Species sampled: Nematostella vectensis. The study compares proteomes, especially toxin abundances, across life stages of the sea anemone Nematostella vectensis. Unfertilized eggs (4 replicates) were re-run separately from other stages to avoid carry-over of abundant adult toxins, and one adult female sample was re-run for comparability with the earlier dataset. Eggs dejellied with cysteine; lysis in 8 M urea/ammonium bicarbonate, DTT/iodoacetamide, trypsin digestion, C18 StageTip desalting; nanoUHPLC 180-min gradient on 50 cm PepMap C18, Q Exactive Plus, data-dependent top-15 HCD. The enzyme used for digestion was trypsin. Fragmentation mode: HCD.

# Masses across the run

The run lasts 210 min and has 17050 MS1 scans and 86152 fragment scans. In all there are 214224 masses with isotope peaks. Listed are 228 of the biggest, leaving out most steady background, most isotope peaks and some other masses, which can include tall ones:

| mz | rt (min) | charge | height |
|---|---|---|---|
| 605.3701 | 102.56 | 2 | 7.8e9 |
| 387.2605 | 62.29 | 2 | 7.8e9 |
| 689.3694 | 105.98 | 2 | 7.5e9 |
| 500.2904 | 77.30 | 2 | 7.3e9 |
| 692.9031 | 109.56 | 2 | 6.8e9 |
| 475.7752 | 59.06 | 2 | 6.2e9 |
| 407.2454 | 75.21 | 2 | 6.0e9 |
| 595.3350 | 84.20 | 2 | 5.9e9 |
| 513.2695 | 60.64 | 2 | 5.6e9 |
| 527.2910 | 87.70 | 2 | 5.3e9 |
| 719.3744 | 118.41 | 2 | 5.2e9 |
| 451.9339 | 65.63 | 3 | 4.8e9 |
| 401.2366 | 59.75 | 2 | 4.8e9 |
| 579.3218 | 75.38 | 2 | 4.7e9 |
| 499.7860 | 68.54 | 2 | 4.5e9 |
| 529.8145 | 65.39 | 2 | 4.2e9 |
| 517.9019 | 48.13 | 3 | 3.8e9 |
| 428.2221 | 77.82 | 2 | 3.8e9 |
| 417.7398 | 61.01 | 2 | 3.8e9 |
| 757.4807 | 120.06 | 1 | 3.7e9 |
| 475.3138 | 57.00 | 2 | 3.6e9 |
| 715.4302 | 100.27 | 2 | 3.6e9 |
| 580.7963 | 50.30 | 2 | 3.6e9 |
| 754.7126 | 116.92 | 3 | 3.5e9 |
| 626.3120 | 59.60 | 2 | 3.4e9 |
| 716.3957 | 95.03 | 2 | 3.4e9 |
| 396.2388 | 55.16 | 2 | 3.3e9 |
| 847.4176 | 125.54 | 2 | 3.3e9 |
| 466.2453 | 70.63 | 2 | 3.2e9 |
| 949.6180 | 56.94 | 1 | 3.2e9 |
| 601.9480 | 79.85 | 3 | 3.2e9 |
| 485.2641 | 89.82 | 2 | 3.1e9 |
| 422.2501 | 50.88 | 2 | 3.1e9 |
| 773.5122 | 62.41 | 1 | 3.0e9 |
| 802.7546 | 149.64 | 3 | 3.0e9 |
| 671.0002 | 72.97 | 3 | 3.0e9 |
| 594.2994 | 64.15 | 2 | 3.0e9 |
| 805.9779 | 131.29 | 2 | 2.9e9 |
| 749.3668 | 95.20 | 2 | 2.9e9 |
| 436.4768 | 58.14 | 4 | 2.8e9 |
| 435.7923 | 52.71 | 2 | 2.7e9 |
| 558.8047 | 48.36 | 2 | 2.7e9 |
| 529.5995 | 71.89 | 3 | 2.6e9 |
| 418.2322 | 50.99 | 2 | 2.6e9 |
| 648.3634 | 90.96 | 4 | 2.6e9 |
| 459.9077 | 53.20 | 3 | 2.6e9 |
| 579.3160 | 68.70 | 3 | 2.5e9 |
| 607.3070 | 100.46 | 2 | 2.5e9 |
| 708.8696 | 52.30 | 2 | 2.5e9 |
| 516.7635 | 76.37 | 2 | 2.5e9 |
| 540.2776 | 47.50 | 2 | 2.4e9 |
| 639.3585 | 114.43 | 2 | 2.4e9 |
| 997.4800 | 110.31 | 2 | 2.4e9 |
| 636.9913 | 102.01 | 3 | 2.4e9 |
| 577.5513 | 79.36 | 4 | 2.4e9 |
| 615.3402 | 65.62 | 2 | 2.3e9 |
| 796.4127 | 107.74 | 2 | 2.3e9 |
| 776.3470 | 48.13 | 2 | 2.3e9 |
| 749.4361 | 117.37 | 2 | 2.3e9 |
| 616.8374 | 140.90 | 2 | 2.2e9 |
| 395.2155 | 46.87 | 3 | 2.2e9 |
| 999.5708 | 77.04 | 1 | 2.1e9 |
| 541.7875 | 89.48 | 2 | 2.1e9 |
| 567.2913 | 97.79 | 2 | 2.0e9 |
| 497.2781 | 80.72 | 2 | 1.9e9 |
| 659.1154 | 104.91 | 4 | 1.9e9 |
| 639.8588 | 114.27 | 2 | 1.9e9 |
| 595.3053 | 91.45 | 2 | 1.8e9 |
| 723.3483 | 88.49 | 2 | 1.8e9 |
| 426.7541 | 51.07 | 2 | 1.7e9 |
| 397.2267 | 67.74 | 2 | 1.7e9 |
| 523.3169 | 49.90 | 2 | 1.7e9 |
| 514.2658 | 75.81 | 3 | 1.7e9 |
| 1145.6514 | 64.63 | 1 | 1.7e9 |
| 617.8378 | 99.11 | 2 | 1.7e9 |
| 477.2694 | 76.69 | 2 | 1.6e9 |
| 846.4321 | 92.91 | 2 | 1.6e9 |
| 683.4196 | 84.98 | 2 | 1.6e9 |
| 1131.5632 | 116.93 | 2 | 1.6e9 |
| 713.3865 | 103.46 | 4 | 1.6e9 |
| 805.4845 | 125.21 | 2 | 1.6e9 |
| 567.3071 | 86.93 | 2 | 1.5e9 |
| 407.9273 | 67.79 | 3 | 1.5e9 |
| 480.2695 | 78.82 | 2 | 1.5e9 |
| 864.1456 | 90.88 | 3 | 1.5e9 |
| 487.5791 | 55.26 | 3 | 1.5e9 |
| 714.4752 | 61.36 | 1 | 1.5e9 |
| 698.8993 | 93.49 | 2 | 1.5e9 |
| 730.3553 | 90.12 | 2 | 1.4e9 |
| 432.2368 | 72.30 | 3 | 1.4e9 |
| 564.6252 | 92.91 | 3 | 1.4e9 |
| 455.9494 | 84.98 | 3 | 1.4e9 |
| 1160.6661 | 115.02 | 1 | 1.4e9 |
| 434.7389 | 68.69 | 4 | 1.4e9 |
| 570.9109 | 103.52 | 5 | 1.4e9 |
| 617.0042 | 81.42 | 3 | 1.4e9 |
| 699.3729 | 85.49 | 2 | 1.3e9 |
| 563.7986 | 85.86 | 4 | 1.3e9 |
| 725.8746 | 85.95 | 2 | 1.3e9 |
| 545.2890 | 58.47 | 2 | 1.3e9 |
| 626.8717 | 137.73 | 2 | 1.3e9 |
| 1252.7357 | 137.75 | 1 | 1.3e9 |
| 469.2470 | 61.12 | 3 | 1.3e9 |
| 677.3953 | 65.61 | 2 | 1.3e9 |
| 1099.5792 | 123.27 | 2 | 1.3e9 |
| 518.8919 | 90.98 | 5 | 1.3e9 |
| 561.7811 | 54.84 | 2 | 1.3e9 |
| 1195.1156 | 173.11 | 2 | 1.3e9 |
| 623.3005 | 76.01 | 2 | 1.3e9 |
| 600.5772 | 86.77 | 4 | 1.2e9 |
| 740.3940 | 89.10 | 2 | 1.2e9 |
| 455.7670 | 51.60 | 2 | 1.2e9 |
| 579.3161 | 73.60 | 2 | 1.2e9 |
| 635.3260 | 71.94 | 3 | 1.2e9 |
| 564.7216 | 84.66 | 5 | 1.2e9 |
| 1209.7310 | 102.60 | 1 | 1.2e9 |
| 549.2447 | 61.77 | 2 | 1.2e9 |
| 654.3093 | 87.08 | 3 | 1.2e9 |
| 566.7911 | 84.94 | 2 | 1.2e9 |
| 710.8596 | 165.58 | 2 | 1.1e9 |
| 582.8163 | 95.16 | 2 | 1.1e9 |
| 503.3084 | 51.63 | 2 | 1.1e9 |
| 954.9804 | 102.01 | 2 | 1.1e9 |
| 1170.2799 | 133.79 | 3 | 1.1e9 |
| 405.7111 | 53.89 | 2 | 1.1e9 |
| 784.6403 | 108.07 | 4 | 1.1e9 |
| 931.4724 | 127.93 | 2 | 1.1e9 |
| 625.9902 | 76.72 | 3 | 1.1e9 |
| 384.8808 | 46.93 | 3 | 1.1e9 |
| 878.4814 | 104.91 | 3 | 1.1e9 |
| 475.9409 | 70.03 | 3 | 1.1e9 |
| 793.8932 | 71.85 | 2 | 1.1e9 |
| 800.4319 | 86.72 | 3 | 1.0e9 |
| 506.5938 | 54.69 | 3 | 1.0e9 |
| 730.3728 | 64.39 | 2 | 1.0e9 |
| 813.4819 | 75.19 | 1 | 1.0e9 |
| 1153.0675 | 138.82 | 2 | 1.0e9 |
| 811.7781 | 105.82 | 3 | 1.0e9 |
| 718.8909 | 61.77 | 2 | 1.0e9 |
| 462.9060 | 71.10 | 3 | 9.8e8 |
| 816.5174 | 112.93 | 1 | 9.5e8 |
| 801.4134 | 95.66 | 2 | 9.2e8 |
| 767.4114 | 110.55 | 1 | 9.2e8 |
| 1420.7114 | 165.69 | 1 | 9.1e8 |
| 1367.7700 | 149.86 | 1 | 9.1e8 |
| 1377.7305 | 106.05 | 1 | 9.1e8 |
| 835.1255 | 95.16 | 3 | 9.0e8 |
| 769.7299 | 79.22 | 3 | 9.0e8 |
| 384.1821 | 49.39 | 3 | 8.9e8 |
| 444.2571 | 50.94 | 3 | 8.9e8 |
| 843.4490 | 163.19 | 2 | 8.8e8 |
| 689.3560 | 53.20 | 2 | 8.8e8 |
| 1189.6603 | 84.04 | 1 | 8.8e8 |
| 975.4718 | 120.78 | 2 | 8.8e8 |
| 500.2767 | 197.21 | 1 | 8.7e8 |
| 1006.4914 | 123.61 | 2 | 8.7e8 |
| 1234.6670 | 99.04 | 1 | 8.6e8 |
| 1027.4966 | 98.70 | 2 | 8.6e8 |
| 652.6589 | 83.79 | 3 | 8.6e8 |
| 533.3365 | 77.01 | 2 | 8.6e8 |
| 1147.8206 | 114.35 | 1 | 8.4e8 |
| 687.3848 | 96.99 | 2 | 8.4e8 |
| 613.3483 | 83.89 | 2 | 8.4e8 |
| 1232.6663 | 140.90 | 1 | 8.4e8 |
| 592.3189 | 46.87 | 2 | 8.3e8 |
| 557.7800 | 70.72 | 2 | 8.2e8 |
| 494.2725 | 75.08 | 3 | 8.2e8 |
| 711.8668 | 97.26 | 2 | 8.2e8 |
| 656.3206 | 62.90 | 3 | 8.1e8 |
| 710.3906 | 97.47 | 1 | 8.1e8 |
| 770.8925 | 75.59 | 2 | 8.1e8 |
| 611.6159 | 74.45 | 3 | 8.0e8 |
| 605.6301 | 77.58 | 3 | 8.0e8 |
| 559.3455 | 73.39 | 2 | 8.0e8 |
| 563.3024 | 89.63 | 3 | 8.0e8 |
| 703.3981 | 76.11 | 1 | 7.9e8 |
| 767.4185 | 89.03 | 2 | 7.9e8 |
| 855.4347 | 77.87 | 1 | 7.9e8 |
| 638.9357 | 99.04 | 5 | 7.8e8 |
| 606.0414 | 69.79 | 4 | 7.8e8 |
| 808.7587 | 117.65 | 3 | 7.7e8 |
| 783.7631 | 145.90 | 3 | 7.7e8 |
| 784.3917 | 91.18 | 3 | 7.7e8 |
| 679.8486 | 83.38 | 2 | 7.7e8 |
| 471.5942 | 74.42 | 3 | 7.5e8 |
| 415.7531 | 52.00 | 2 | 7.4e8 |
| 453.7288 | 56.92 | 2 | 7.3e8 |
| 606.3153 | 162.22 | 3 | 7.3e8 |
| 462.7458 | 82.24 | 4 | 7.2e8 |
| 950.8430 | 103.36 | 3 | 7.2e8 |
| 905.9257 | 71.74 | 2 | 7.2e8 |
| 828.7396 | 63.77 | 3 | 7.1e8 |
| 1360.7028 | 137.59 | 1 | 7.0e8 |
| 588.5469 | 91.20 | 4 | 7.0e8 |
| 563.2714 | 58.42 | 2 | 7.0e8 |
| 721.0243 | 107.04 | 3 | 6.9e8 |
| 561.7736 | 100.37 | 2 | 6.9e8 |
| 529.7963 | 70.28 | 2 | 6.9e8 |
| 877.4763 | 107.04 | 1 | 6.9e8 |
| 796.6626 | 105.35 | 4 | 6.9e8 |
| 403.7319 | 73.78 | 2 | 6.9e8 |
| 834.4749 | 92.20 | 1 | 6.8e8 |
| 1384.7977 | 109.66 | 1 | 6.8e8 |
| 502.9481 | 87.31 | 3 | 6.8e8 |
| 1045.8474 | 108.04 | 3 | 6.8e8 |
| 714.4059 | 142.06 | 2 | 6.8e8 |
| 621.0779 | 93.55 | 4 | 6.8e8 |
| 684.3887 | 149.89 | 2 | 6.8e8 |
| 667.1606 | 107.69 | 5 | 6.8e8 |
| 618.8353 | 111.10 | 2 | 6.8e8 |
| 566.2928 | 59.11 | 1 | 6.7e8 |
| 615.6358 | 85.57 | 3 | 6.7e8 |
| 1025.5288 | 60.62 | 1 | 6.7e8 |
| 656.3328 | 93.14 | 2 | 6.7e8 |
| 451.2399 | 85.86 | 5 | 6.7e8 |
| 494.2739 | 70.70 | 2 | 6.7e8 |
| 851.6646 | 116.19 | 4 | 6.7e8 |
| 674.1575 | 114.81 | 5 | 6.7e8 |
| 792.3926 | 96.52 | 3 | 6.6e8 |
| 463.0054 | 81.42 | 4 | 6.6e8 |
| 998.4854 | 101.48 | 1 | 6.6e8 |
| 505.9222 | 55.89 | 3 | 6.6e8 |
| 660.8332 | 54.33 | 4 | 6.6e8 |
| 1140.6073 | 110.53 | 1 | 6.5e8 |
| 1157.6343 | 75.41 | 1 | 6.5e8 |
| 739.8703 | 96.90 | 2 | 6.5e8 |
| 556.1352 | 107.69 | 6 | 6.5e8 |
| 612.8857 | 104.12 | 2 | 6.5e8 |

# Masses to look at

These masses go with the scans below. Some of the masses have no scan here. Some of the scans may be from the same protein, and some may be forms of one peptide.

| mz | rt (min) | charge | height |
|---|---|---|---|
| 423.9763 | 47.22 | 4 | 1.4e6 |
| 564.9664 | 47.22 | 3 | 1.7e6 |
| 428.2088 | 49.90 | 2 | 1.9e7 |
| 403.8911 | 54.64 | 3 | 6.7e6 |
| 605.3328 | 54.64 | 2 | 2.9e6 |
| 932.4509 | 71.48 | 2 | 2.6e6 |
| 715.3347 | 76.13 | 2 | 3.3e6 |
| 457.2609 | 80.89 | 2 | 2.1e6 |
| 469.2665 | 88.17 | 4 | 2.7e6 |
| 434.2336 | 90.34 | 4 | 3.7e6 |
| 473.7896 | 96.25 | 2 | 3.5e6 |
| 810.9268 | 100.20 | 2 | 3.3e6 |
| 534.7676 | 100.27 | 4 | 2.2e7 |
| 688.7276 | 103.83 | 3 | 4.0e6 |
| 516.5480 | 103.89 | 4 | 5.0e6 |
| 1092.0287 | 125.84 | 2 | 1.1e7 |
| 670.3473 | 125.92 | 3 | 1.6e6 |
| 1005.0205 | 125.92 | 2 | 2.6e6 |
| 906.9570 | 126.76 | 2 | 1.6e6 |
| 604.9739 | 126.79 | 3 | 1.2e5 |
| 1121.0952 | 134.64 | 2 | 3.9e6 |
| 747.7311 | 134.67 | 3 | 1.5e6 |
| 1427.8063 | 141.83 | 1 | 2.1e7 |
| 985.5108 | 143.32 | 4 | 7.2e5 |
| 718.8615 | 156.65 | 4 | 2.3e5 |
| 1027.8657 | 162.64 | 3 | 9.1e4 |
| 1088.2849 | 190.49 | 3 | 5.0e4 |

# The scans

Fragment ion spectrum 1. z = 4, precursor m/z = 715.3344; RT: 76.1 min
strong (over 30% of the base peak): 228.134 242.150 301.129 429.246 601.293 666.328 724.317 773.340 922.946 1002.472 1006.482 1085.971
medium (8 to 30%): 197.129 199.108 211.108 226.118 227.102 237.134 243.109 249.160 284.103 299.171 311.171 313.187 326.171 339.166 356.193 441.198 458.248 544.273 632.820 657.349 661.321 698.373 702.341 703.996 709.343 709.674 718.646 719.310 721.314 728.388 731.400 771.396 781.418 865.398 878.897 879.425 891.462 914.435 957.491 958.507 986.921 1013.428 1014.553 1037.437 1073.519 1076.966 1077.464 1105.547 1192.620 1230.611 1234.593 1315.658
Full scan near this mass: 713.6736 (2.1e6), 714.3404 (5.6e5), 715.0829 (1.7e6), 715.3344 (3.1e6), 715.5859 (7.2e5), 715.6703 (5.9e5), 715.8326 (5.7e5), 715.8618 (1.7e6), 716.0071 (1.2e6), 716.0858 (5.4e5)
Best candidate: LNAGLAFPTGC[Carbamidomethyl]SLNHC[Carbamidomethyl]AAHYTPNAGDK via the M+1 peak, probability 99%
Fragment assignments: y20^3 at 724.317 | y20^2 at 1085.971 | internal LAFP at 429.246 | b2 at 228.134 | internal AGL at 242.150 | y6 at 601.293 | y21^3 at 773.340 | y18^2 at 986.921 | y19^2 at 1037.437 | b4-NH3 at 339.166 | y7 at 702.341 | y8 at 865.398 | b2-NH3 at 211.108 | internal NAG at 243.109 | y20-NH3^2 at 1077.464 | b4 at 356.193 | b3 at 299.171 | internal AGLA at 313.187 | y13^2 at 721.314 | y20-H2O^2 at 1076.966

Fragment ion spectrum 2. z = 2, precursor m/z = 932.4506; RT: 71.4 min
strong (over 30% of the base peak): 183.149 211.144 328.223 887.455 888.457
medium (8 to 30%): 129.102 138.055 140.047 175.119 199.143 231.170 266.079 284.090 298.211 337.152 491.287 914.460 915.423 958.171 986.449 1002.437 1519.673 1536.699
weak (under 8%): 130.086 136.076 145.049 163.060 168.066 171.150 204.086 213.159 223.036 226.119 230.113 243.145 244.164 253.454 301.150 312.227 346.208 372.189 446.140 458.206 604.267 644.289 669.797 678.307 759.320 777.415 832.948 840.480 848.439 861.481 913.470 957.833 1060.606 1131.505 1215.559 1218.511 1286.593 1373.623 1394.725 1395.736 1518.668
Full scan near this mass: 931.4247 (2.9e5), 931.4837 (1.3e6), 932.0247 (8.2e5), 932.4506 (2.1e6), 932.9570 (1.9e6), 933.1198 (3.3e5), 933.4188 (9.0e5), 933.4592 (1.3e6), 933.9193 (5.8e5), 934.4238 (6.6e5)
Best candidate: NKNNQC[Carbamidomethyl]GVATQASYPLV, probability 99%
Fragment assignments: y3 at 328.223 | y2 at 231.170 | y4 at 491.287 | b14 at 1536.699 | b9 at 986.449 | b14-NH3 at 1519.673 | b2-NH3 at 226.119 | imm(Y) at 136.076 | y7 at 777.415 | b13 at 1373.623 | internal ATQA at 372.189 | internal ATQ at 301.150 | b13-H2O^2 at 678.307 | b11 at 1215.559 | b8^2 at 458.206 | b14-H2O at 1518.668 | y2-H2O at 213.159 | b2 at 243.145 | b12 at 1286.593 | b6 at 759.320

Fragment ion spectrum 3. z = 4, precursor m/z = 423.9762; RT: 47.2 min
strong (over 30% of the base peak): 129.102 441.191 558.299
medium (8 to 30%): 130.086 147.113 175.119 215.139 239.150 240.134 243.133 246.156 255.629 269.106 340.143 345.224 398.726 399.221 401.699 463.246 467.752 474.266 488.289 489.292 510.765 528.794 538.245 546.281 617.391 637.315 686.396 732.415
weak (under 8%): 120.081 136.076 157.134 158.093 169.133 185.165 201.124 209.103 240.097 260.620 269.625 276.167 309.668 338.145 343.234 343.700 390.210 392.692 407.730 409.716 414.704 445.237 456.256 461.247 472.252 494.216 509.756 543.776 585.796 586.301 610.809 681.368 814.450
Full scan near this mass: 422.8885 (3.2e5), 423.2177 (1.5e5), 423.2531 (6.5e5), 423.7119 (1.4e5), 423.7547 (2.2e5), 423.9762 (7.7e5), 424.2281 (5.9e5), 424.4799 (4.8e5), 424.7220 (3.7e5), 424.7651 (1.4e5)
Best candidate: MHATPVLEQKPASQR, probability 99%
Fragment assignments: y5 at 558.299 | b4 at 441.191 | y9^2 at 528.794 | y8-H2O^2 at 463.246 | y1 at 175.119 | b2 at 269.106 | y6 at 686.396 | b3 at 340.143 | internal LE-CO at 215.139 | b6 at 637.315 | y7-NH3^2 at 399.221 | y7-H2O^2 at 398.726 | b5 at 538.245 | internal LE at 243.133 | y4 at 461.247 | b5^2 at 269.625 | internal HA at 209.103 | y6^2 at 343.700 | y3 at 390.210 | y7 at 814.450 | y7^2 at 407.730 | y1-NH3 at 158.093 | y8^2 at 472.252 | b5-H2O^2 at 260.620

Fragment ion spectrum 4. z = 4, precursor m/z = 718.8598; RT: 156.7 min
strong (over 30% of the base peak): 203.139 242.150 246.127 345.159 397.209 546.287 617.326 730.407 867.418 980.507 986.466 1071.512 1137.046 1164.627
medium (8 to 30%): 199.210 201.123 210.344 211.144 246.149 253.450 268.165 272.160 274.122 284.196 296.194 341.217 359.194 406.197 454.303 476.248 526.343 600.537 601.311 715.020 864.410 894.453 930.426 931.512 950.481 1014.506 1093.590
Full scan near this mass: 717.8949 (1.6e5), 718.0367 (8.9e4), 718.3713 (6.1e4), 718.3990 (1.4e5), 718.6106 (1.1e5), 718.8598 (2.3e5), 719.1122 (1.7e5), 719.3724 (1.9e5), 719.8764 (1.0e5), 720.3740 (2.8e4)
Best candidate: VALSGELYTFMHHLWLENMPIGELA via the M+1 peak, probability 60%
Fragment assignments: b18^2 at 1071.512 | b19^2 at 1137.046 | y2 at 203.139 | b17^2 at 1014.506 | b3 at 284.196

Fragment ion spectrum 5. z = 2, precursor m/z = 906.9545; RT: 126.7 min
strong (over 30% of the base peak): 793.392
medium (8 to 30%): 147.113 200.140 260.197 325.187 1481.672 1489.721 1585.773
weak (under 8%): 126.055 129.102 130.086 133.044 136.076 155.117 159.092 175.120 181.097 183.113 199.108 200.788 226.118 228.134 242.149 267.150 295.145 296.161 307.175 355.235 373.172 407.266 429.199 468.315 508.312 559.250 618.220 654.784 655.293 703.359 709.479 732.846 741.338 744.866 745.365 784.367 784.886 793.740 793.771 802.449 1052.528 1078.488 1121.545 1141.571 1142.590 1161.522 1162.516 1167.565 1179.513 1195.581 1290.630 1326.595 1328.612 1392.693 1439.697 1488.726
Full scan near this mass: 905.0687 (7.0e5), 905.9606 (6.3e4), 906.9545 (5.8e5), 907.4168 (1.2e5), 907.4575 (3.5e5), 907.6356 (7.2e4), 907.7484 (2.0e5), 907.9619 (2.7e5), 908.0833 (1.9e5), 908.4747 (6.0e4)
Best candidate: NLPPTTEEEFFTFLK, probability 99%
Fragment assignments: y13^2 at 793.392 | a2 at 200.140 | y12 isotope at 1489.721 | y13 at 1585.773 | y1 at 147.113 | y2 at 260.197 | b3 at 325.187 | y1-H2O at 129.102 | y12 at 1488.726 | y12^2 isotope at 745.365 | y12^2 at 744.866 | b2 at 228.134 | y13-NH3^2 at 784.886 | y1-NH3 at 130.086 | y10 at 1290.630 | y3 at 407.266 | y6 at 802.449 | internal FF-CO at 267.150 | internal PPTTEE at 655.293 | internal PT-H2O at 181.097 | internal FF at 295.145 | y4 at 508.312 | internal PPT at 296.161 | internal PTTE at 429.199 | internal PT at 199.108 | b3-H2O at 307.175

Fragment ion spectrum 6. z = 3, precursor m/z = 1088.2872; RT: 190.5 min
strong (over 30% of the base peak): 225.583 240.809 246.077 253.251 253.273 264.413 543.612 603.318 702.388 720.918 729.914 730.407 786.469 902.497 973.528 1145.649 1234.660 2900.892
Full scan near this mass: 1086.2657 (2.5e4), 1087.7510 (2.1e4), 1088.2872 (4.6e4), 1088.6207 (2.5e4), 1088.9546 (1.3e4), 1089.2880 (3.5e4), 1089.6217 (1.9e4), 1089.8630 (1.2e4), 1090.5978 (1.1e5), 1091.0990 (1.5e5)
Best candidate: VEGPLPVVQLLETTLLNLVNFASLVATNAAR, probability 60%
Fragment assignments: y9 at 902.497 | y12 at 1234.660 | y7 at 702.388 | y6 at 603.318 | y10 at 973.528

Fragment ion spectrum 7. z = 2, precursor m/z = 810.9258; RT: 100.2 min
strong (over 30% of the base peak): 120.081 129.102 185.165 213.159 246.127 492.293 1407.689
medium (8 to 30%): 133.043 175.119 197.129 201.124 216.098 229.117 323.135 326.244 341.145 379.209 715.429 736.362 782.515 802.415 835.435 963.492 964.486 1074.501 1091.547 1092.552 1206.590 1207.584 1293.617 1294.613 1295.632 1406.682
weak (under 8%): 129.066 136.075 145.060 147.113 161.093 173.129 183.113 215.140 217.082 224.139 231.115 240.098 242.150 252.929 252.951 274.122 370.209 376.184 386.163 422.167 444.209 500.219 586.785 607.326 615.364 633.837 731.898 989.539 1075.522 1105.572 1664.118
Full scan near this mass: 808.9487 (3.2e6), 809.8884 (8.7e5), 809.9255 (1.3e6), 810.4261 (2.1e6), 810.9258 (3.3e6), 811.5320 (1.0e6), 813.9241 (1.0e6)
Best candidate: IVLSDQQVEDLGFR via the M+2 peak, probability 99%
Fragment assignments: a2 at 185.165 | b2 at 213.159 | y4 at 492.293 | y12 isotope at 1407.689 | imm(F) at 120.081 | y1 at 175.119 | y11 isotope at 1294.613 | y6 at 736.362 | y11 at 1293.617 | y9 isotope at 1092.552 | y7 at 835.435 | y10 isotope at 1207.584 | y12 at 1406.682 | y3 at 379.209 | y10 at 1206.590 | b3 at 326.244 | y9 at 1091.547 | y8 at 963.492 | internal LSDQ at 444.209 | y5 at 607.326

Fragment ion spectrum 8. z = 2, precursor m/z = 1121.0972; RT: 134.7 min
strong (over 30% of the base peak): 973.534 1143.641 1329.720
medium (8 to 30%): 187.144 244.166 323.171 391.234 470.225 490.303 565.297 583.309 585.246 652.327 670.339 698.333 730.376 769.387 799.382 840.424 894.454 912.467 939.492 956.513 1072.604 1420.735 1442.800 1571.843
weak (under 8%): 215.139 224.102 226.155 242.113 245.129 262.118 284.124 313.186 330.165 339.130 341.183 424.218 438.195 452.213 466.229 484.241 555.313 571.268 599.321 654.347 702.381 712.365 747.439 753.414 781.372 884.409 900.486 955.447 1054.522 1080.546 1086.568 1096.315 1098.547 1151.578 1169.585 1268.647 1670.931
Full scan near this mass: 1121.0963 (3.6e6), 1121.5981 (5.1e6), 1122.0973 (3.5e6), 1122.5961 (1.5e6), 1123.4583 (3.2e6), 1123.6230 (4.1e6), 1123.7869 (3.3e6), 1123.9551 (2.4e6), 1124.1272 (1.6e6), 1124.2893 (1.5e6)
Best candidate: TIDPGSVELWAVPEGSIVFPK, probability 99%
Fragment assignments: y9 at 973.534 | y11 at 1143.641 | y12 at 1329.720 | y10 at 1072.604 | internal PGSVEL at 583.309 | y2 at 244.166 | internal PGSVE at 470.225 | y3 at 391.234 | y14 at 1571.843 | a2 at 187.144 | y13 at 1442.800 | b7 at 670.339 | b9 at 912.467 | b8 at 799.382 | y18^2 at 956.513 | y4 at 490.303 | b7-H2O at 652.327 | b9-H2O at 894.454 | b8-H2O at 781.372 | b2 at 215.139 | b11 at 1169.585 | y7 at 747.439 | internal PGSV at 341.183 | b10 at 1098.547 | internal PGS at 242.113 | b5-H2O at 466.229 | b3 at 330.165 | b12 at 1268.647 | b5 at 484.241 | b6 at 571.268 | internal PGS-H2O at 224.102 | b11-H2O at 1151.578 | internal PEG at 284.124 | y2-H2O at 226.155 | b10-H2O at 1080.546 | internal FP at 245.129

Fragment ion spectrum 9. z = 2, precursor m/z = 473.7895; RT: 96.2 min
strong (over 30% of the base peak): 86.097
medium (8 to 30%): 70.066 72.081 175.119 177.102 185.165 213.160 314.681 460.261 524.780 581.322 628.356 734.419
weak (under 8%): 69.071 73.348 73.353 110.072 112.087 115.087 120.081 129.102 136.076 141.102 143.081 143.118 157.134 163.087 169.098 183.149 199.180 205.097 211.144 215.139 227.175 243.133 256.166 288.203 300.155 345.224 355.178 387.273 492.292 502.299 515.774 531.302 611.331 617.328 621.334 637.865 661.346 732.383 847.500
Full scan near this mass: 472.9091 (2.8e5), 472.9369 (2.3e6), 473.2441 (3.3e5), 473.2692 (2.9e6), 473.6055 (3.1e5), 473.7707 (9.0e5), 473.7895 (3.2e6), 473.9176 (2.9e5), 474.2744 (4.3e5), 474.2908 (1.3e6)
Best candidate: VLLEFGLR, probability 99%
Fragment assignments: imm(L/I) at 86.097 | a2 at 185.165 | imm(V) at 72.081 | y6 at 734.419 | y1 at 175.119 | b2 at 213.160 | internal FG-CO at 177.102 | internal FG at 205.097 | y4 at 492.292 | y5 at 621.334 | imm(F) at 120.081 | internal LL-CO at 199.180 | internal LE-CO at 215.139 | internal LE at 243.133 | y3 at 345.224 | internal LL at 227.175 | y7 at 847.500 | imm(R-NH3) at 112.087 | y2 at 288.203

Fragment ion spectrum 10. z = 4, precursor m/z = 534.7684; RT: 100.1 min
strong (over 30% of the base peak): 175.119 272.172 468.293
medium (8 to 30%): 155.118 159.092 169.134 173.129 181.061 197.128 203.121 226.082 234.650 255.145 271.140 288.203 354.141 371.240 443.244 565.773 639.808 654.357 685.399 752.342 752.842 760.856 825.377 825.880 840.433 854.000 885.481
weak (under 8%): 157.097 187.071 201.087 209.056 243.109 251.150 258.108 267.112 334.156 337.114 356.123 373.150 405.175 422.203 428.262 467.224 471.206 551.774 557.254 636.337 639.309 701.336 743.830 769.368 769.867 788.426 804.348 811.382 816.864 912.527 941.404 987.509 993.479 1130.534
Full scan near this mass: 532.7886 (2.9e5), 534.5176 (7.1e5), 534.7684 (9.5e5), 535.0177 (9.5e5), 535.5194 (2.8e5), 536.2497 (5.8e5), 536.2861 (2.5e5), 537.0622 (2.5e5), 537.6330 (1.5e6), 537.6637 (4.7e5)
Best candidate: unidentified

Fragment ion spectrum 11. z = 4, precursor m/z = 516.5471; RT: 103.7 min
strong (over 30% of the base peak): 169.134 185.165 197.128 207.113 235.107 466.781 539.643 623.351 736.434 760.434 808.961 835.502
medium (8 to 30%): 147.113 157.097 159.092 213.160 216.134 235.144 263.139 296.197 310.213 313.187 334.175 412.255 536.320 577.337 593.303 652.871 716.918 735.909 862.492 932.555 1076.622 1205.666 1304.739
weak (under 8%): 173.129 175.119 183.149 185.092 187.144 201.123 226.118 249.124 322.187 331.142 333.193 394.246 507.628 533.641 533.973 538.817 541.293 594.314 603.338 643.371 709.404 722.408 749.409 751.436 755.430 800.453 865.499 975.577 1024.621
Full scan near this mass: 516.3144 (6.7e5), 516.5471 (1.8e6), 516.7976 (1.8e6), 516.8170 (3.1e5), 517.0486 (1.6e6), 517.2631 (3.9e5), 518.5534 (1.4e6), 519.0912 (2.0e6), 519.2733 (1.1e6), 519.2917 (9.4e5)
Best candidate: AYVLPSKVETLLRPYWK, probability 99%
Fragment assignments: a2 at 207.113 | y13^3 at 539.643 | y13^2 at 808.961 | b2 at 235.107 | internal VL-CO at 185.165 | y12^2 at 760.434 | internal YV-CO at 235.144 | y9 at 1205.666 | y11^2 at 716.918 | y10^2 at 652.871 | y14^3 at 577.337 | internal VLP at 310.213 | internal PSK at 313.187 | imm(W) at 159.092 | internal SK at 216.134 | internal YV at 263.139 | b3 at 334.175 | y10 at 1304.739 | y8 at 1076.622 | internal VL at 213.160 | y4 at 593.303 | y6 at 862.492 | internal PSKV at 412.255 | y1 at 147.113 | internal PS-CO at 157.097 | y5 at 749.409 | y9^2 at 603.338 | internal PS at 185.092 | y13-NH3^2 at 800.453 | y2 at 333.193 | y7 at 975.577 | y8^2 at 538.817 | y12-H2O^2 at 751.436 | y14^2 at 865.499 | internal PSKVE at 541.293

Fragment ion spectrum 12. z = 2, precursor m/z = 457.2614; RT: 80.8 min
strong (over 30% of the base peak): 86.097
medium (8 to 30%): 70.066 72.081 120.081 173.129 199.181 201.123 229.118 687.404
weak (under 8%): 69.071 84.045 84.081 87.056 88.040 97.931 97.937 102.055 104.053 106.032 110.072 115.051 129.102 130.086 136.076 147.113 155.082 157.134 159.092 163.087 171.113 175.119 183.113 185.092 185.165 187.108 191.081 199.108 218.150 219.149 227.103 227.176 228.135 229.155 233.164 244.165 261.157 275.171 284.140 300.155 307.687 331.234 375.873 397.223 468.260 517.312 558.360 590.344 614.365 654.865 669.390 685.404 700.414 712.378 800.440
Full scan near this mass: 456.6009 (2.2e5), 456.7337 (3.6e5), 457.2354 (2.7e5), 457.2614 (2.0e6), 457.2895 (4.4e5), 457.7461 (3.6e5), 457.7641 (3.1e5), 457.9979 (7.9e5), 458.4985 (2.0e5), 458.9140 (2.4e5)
Best candidate: LDAPWIAK, probability 99%
Fragment assignments: imm(L/I) at 86.097 | b2 at 229.118 | imm(P) at 70.066 | a2 at 201.123 | y1-H2O at 129.102 | y1 at 147.113 | y5 at 614.365 | y6 at 685.404 | imm(K-NH3) at 84.081 | internal PW at 284.140 | y5^2 at 307.687 | b3 at 300.155 | internal PWI at 397.223 | imm(W) at 159.092 | y3 at 331.234 | internal APWI at 468.260 | y2 at 218.150 | y4 at 517.312 | y1-NH3 at 130.086 | imm(D) at 88.040

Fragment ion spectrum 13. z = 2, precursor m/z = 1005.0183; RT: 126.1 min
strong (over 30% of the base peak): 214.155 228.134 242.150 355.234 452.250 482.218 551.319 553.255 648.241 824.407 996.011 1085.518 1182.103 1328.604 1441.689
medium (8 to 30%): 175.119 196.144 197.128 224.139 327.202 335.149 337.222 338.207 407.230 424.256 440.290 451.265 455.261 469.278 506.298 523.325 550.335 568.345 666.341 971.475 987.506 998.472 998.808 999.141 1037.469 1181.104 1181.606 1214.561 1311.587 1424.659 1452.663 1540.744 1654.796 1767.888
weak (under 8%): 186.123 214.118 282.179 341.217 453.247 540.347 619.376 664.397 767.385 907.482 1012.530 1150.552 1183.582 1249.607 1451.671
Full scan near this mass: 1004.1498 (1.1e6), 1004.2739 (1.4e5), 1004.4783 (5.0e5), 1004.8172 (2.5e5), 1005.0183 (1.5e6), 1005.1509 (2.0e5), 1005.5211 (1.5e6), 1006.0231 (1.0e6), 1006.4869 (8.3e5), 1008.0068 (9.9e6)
Best candidate: QLLNVINENFGTLAFC[Carbamidomethyl]R, probability 99%
Fragment assignments: y11 at 1328.604 | y12 at 1441.689 | b5-NH3 at 551.319 | internal LN at 228.134 | y9 at 1085.518 | y7 at 824.407 | b2 at 242.150 | a2 at 214.155 | b4-NH3 at 452.250 | p-H2O^2 at 996.011 | y4 at 553.255 | b3 at 355.234 | y3 at 482.218 | y14 at 1654.796 | y10 at 1214.561 | y1 at 175.119 | y8 at 971.475 | internal LNV at 327.202 | y13 at 1540.744 | y2 at 335.149 | b5 at 568.345 | b4 at 469.278 | y15 at 1767.888 | b3-NH3 at 338.207 | y5 at 666.341 | b5-H2O at 550.335 | b2-H2O at 224.139 | b4-H2O at 451.265 | y12-NH3 at 1424.659 | y11-NH3 at 1311.587 | internal LLNV at 440.290 | b3-H2O at 337.222 | internal NV at 214.118 | internal LLN at 341.217 | y6 at 767.385 | internal NV-CO at 186.123 | b8-NH3 at 907.482 | b6-NH3 at 664.397 | a5 at 540.347

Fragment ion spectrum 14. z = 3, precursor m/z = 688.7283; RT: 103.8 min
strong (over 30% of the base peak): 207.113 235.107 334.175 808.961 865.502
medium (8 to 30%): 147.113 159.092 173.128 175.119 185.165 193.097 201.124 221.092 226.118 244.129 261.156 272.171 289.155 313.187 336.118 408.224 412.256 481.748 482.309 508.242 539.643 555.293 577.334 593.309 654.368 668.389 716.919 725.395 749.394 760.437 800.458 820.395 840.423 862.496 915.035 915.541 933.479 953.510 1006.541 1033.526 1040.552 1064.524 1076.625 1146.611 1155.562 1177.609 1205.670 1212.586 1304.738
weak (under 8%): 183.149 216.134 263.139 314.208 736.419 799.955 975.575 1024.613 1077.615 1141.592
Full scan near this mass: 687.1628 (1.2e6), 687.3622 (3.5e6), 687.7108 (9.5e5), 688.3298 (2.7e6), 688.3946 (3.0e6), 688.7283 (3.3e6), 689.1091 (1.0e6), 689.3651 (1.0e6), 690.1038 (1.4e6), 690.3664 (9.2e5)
Best candidate: AYVLPSKVETLLRPYWK via the M+1 peak, probability 99%
Fragment assignments: b2 at 235.107 | y13^2 at 808.961 | a2 at 207.113 | b3 at 334.175 | y14^2 at 865.502 | y9 at 1205.670 | internal PSK at 313.187 | y4 at 593.309 | y10 at 1304.738 | y15^2 isotope at 915.541 | y1 at 147.113 | y15^2 at 915.035 | y8 at 1076.625 | y12^2 at 760.437 | internal PSKV at 412.256 | y6 at 862.496 | y14^3 at 577.334 | y13-H2O^2 isotope at 800.458 | imm(W) at 159.092 | y11^2 at 716.919 | internal SK at 216.134 | internal YV at 263.139 | y13-H2O^2 at 799.955 | y7 at 975.575

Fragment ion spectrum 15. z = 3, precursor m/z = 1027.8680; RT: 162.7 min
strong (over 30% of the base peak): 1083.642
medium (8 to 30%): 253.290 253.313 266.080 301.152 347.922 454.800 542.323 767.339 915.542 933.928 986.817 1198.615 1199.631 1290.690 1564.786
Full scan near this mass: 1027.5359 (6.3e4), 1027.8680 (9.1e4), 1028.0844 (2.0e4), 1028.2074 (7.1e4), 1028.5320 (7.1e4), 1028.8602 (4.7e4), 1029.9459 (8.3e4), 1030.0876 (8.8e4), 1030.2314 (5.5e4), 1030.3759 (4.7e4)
Best candidate: AAETQAIADDAQRDLDEALPALEAALASLK via the M+1 peak, probability 60%
Fragment assignments: y11 at 1083.642 | y11^2 at 542.323 | b18-H2O^2 at 933.928 | y23^2 at 1198.615 | y9 at 915.542 | y25^2 at 1290.690 | internal TQA at 301.152

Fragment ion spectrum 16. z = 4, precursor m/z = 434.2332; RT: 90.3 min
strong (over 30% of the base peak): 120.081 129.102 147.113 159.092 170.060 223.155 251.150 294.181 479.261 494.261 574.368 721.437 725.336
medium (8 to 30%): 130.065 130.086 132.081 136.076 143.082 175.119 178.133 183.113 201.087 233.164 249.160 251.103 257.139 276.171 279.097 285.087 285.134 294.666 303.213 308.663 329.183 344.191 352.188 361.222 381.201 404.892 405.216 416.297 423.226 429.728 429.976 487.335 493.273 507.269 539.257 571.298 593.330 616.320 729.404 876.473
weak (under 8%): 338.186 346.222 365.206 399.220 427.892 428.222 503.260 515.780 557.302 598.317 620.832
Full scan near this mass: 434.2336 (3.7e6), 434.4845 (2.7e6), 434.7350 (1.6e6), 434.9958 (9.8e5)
Best candidate: HILDHIFHQVAEFK, probability 99%
Fragment assignments: imm(F) at 120.081 | y2 at 294.181 | a2 at 223.155 | y1-H2O at 129.102 | b2 at 251.150 | y4 at 494.261 | y1 at 147.113 | b4 at 479.261 | y1-NH3 at 130.086 | b8^2 at 507.269 | b9^3 at 381.201 | b5 at 616.320 | b9^2 at 571.298 | b5^2 at 308.663 | b7 at 876.473 | y5 at 593.330 | y3-H2O at 405.216 | internal FH at 285.134 | internal AE at 201.087 | internal FH-CO at 257.139 | y7^2 at 429.728 | b6 at 729.404 | p-NH3^4 at 429.976 | y6-H2O^2 at 352.188 | y2-H2O at 276.171 | y3 at 423.226 | y8^2 at 503.260 | b3-H2O at 346.222 | b10^2 at 620.832 | b6^2 at 365.206

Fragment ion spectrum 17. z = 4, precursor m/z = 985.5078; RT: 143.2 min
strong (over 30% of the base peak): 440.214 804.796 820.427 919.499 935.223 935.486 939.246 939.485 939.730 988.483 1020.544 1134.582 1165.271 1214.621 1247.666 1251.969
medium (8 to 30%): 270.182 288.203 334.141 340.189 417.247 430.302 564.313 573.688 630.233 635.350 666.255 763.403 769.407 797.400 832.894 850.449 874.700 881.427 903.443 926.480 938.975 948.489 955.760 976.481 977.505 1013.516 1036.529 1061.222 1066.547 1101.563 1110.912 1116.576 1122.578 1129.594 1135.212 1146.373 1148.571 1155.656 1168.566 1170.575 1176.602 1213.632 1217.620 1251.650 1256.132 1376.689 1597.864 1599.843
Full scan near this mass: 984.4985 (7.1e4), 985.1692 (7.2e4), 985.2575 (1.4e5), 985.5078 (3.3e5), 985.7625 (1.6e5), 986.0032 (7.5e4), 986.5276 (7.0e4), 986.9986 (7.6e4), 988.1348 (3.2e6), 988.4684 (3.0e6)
Best candidate: none found

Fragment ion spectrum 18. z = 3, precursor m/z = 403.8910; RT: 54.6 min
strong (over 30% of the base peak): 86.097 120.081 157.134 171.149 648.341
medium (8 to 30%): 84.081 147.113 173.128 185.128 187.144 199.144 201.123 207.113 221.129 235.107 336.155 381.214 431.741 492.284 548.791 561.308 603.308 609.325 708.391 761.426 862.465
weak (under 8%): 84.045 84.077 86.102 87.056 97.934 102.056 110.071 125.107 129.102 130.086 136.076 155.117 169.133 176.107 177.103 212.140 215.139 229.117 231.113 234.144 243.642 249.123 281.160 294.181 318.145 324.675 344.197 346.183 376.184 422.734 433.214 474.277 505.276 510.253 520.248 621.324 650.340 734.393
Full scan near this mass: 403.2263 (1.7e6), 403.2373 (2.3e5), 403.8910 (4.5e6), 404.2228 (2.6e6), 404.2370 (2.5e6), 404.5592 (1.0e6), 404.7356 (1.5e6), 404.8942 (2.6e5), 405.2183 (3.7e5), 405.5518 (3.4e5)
Best candidate: LSFTLSSGNRK, probability 99%
Fragment assignments: imm(L/I) at 86.097 | imm(F) at 120.081 | y6 at 648.341 | internal SF-CO at 207.113 | a2 at 173.128 | y7^2 at 381.214 | internal TL-CO at 187.144 | y7 at 761.426 | b2 at 201.123 | y8 at 862.465 | y5 at 561.308 | y10^2 at 548.791 | internal SF at 235.107 | internal FT-CO at 221.129 | imm(K-NH3) at 84.081 | y1 at 147.113 | y8^2 at 431.741 | internal SFT at 336.155 | internal SFT-H2O at 318.145 | y1-H2O at 129.102 | internal FT at 249.123 | y9^2 at 505.276 | y4 at 474.277 | y6^2 at 324.675 | y8-H2O^2 at 422.734 | internal FT-H2O at 231.113 | internal TL at 215.139 | y5^2 at 281.160 | y1-NH3 at 130.086 | imm(N) at 87.056

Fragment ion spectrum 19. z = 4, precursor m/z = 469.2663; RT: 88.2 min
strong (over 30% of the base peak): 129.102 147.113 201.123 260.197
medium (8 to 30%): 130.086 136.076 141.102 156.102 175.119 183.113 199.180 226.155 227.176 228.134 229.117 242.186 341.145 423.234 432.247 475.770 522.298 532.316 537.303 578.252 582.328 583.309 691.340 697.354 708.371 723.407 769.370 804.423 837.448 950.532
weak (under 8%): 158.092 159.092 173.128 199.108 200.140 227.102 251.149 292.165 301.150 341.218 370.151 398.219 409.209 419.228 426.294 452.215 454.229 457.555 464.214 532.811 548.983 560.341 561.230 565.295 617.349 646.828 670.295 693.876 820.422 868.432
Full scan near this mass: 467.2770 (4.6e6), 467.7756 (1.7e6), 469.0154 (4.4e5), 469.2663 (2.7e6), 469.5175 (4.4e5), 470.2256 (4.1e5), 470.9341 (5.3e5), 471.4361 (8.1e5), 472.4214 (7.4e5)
Best candidate: DIKPENLLLNYKGDIK via the M+1 peak, probability 99%
Fragment assignments: a2 at 201.123 | y1-H2O at 129.102 | y2 at 260.197 | y1 at 147.113 | internal LL-CO at 199.180 | y1-NH3 at 130.086 | y7 at 837.448 | imm(Y) at 136.076 | y8^2 at 475.770 | b6 at 697.354 | internal PEN at 341.145 | y6 at 723.407 | y2-H2O at 242.186 | y4 at 432.247 | y9^2 at 532.316 | internal NL at 228.134 | b5 at 583.309 | internal LL at 227.176 | b2 at 229.117 | internal KP at 226.155 | y8 at 950.532 | internal YKGD at 464.214 | internal NL-CO at 200.140 | y5 at 560.341 | internal KGD at 301.150 | internal PENL at 454.229 | internal YK at 292.165 | y7^2 at 419.228 | internal PE at 227.102 | y7-NH3 at 820.422 | y14^3 at 548.983 | b5-H2O at 565.295 | internal NLL at 341.218 | internal PE-CO at 199.108

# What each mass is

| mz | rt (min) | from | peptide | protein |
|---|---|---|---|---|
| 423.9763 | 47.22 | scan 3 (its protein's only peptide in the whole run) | MHATPVLEQKPASQR | Aurora kinase (A7SLH0) (rests on one peptide) |
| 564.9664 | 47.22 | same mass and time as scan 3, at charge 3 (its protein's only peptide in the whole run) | MHATPVLEQKPASQR | Aurora kinase (A7SLH0) (rests on one peptide) |
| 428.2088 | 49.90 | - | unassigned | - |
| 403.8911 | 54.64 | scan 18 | LSFTLSSGNRK | GOLD domain-containing protein (A7S4Z3) |
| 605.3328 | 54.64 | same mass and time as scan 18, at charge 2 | LSFTLSSGNRK | GOLD domain-containing protein (A7S4Z3) |
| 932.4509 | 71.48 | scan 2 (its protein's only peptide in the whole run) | NKNNQC[Carbamidomethyl]GVATQASYPLV | Cathepsin L (A7SHX1) (rests on one peptide) |
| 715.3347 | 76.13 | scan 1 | LNAGLAFPTGC[Carbamidomethyl]SLNHC[Carbamidomethyl]AAHYTPNAGDK via the M+1 peak | Methionine aminopeptidase 2 (A7RT23) |
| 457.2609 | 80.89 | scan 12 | LDAPWIAK | Nicotinate phosphoribosyltransferase (A7RQ43) |
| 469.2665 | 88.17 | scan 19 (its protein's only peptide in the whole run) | DIKPENLLLNYKGDIK via the M+1 peak | Aurora kinase (A7SLH0) (rests on one peptide) |
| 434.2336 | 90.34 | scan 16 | HILDHIFHQVAEFK | Intraflagellar transport protein 52 homolog (A7RLY9) |
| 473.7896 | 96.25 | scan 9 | VLLEFGLR | Nicotinate phosphoribosyltransferase (A7RQ43) |
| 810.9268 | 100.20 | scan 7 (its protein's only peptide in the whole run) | IVLSDQQVEDLGFR via the M+2 peak | Spermidine synthase (A7S1R0) (rests on one peptide) |
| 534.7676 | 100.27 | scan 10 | unassigned | - |
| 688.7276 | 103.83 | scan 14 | AYVLPSKVETLLRPYWK via the M+1 peak | Nicotinate phosphoribosyltransferase (A7RQ43) |
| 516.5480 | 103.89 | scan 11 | AYVLPSKVETLLRPYWK | Nicotinate phosphoribosyltransferase (A7RQ43) |
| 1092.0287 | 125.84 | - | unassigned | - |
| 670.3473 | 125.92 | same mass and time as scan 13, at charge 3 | QLLNVINENFGTLAFC[Carbamidomethyl]R | Methionine aminopeptidase 2 (A7RT23) |
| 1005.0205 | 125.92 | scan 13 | QLLNVINENFGTLAFC[Carbamidomethyl]R | Methionine aminopeptidase 2 (A7RT23) |
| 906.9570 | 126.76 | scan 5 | NLPPTTEEEFFTFLK | Nicotinate phosphoribosyltransferase (A7RQ43) |
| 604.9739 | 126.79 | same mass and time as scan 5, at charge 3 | NLPPTTEEEFFTFLK | Nicotinate phosphoribosyltransferase (A7RQ43) |
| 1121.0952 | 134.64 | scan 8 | TIDPGSVELWAVPEGSIVFPK | Nicotinate phosphoribosyltransferase (A7RQ43) |
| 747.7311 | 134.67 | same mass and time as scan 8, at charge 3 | TIDPGSVELWAVPEGSIVFPK | Nicotinate phosphoribosyltransferase (A7RQ43) |
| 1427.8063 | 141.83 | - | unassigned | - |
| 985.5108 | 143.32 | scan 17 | unassigned | - |
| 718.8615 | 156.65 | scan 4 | VALSGELYTFMHHLWLENMPIGELA via the M+1 peak (uncertain) | Nicotinate phosphoribosyltransferase (A7RQ43), if the peptide is right |
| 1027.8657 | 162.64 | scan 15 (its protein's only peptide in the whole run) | AAETQAIADDAQRDLDEALPALEAALASLK via the M+1 peak (uncertain) | Dynein heavy chain (A7S0Y2), if the peptide is right (rests on one peptide) |
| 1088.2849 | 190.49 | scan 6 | VEGPLPVVQLLETTLLNLVNFASLVATNAAR (uncertain) | Nicotinate phosphoribosyltransferase (A7RQ43), if the peptide is right |

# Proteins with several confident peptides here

- Scans 1 and 13: 2 peptides of Methionine aminopeptidase 2 (NEMVEDRAFT_v1g181577, A7RT23). These scans cover residues 150-176 and 338-354 of its 415 residues.
- Scans 3 and 19: 2 peptides of Aurora kinase (NEMVEDRAFT_v1g230469, A7SLH0). These scans cover residues 171-186 and 300-314 of its 314 residues.
- Scans 5, 8, 9, 11, 12 and 14: 5 peptides of Nicotinate phosphoribosyltransferase (NEMVEDRAFT_v1g89511, A7RQ43). These scans cover residues 78-113, 159-166, 336-343 and 466-482 of its 546 residues. Scans 4 and 6 may belong here too.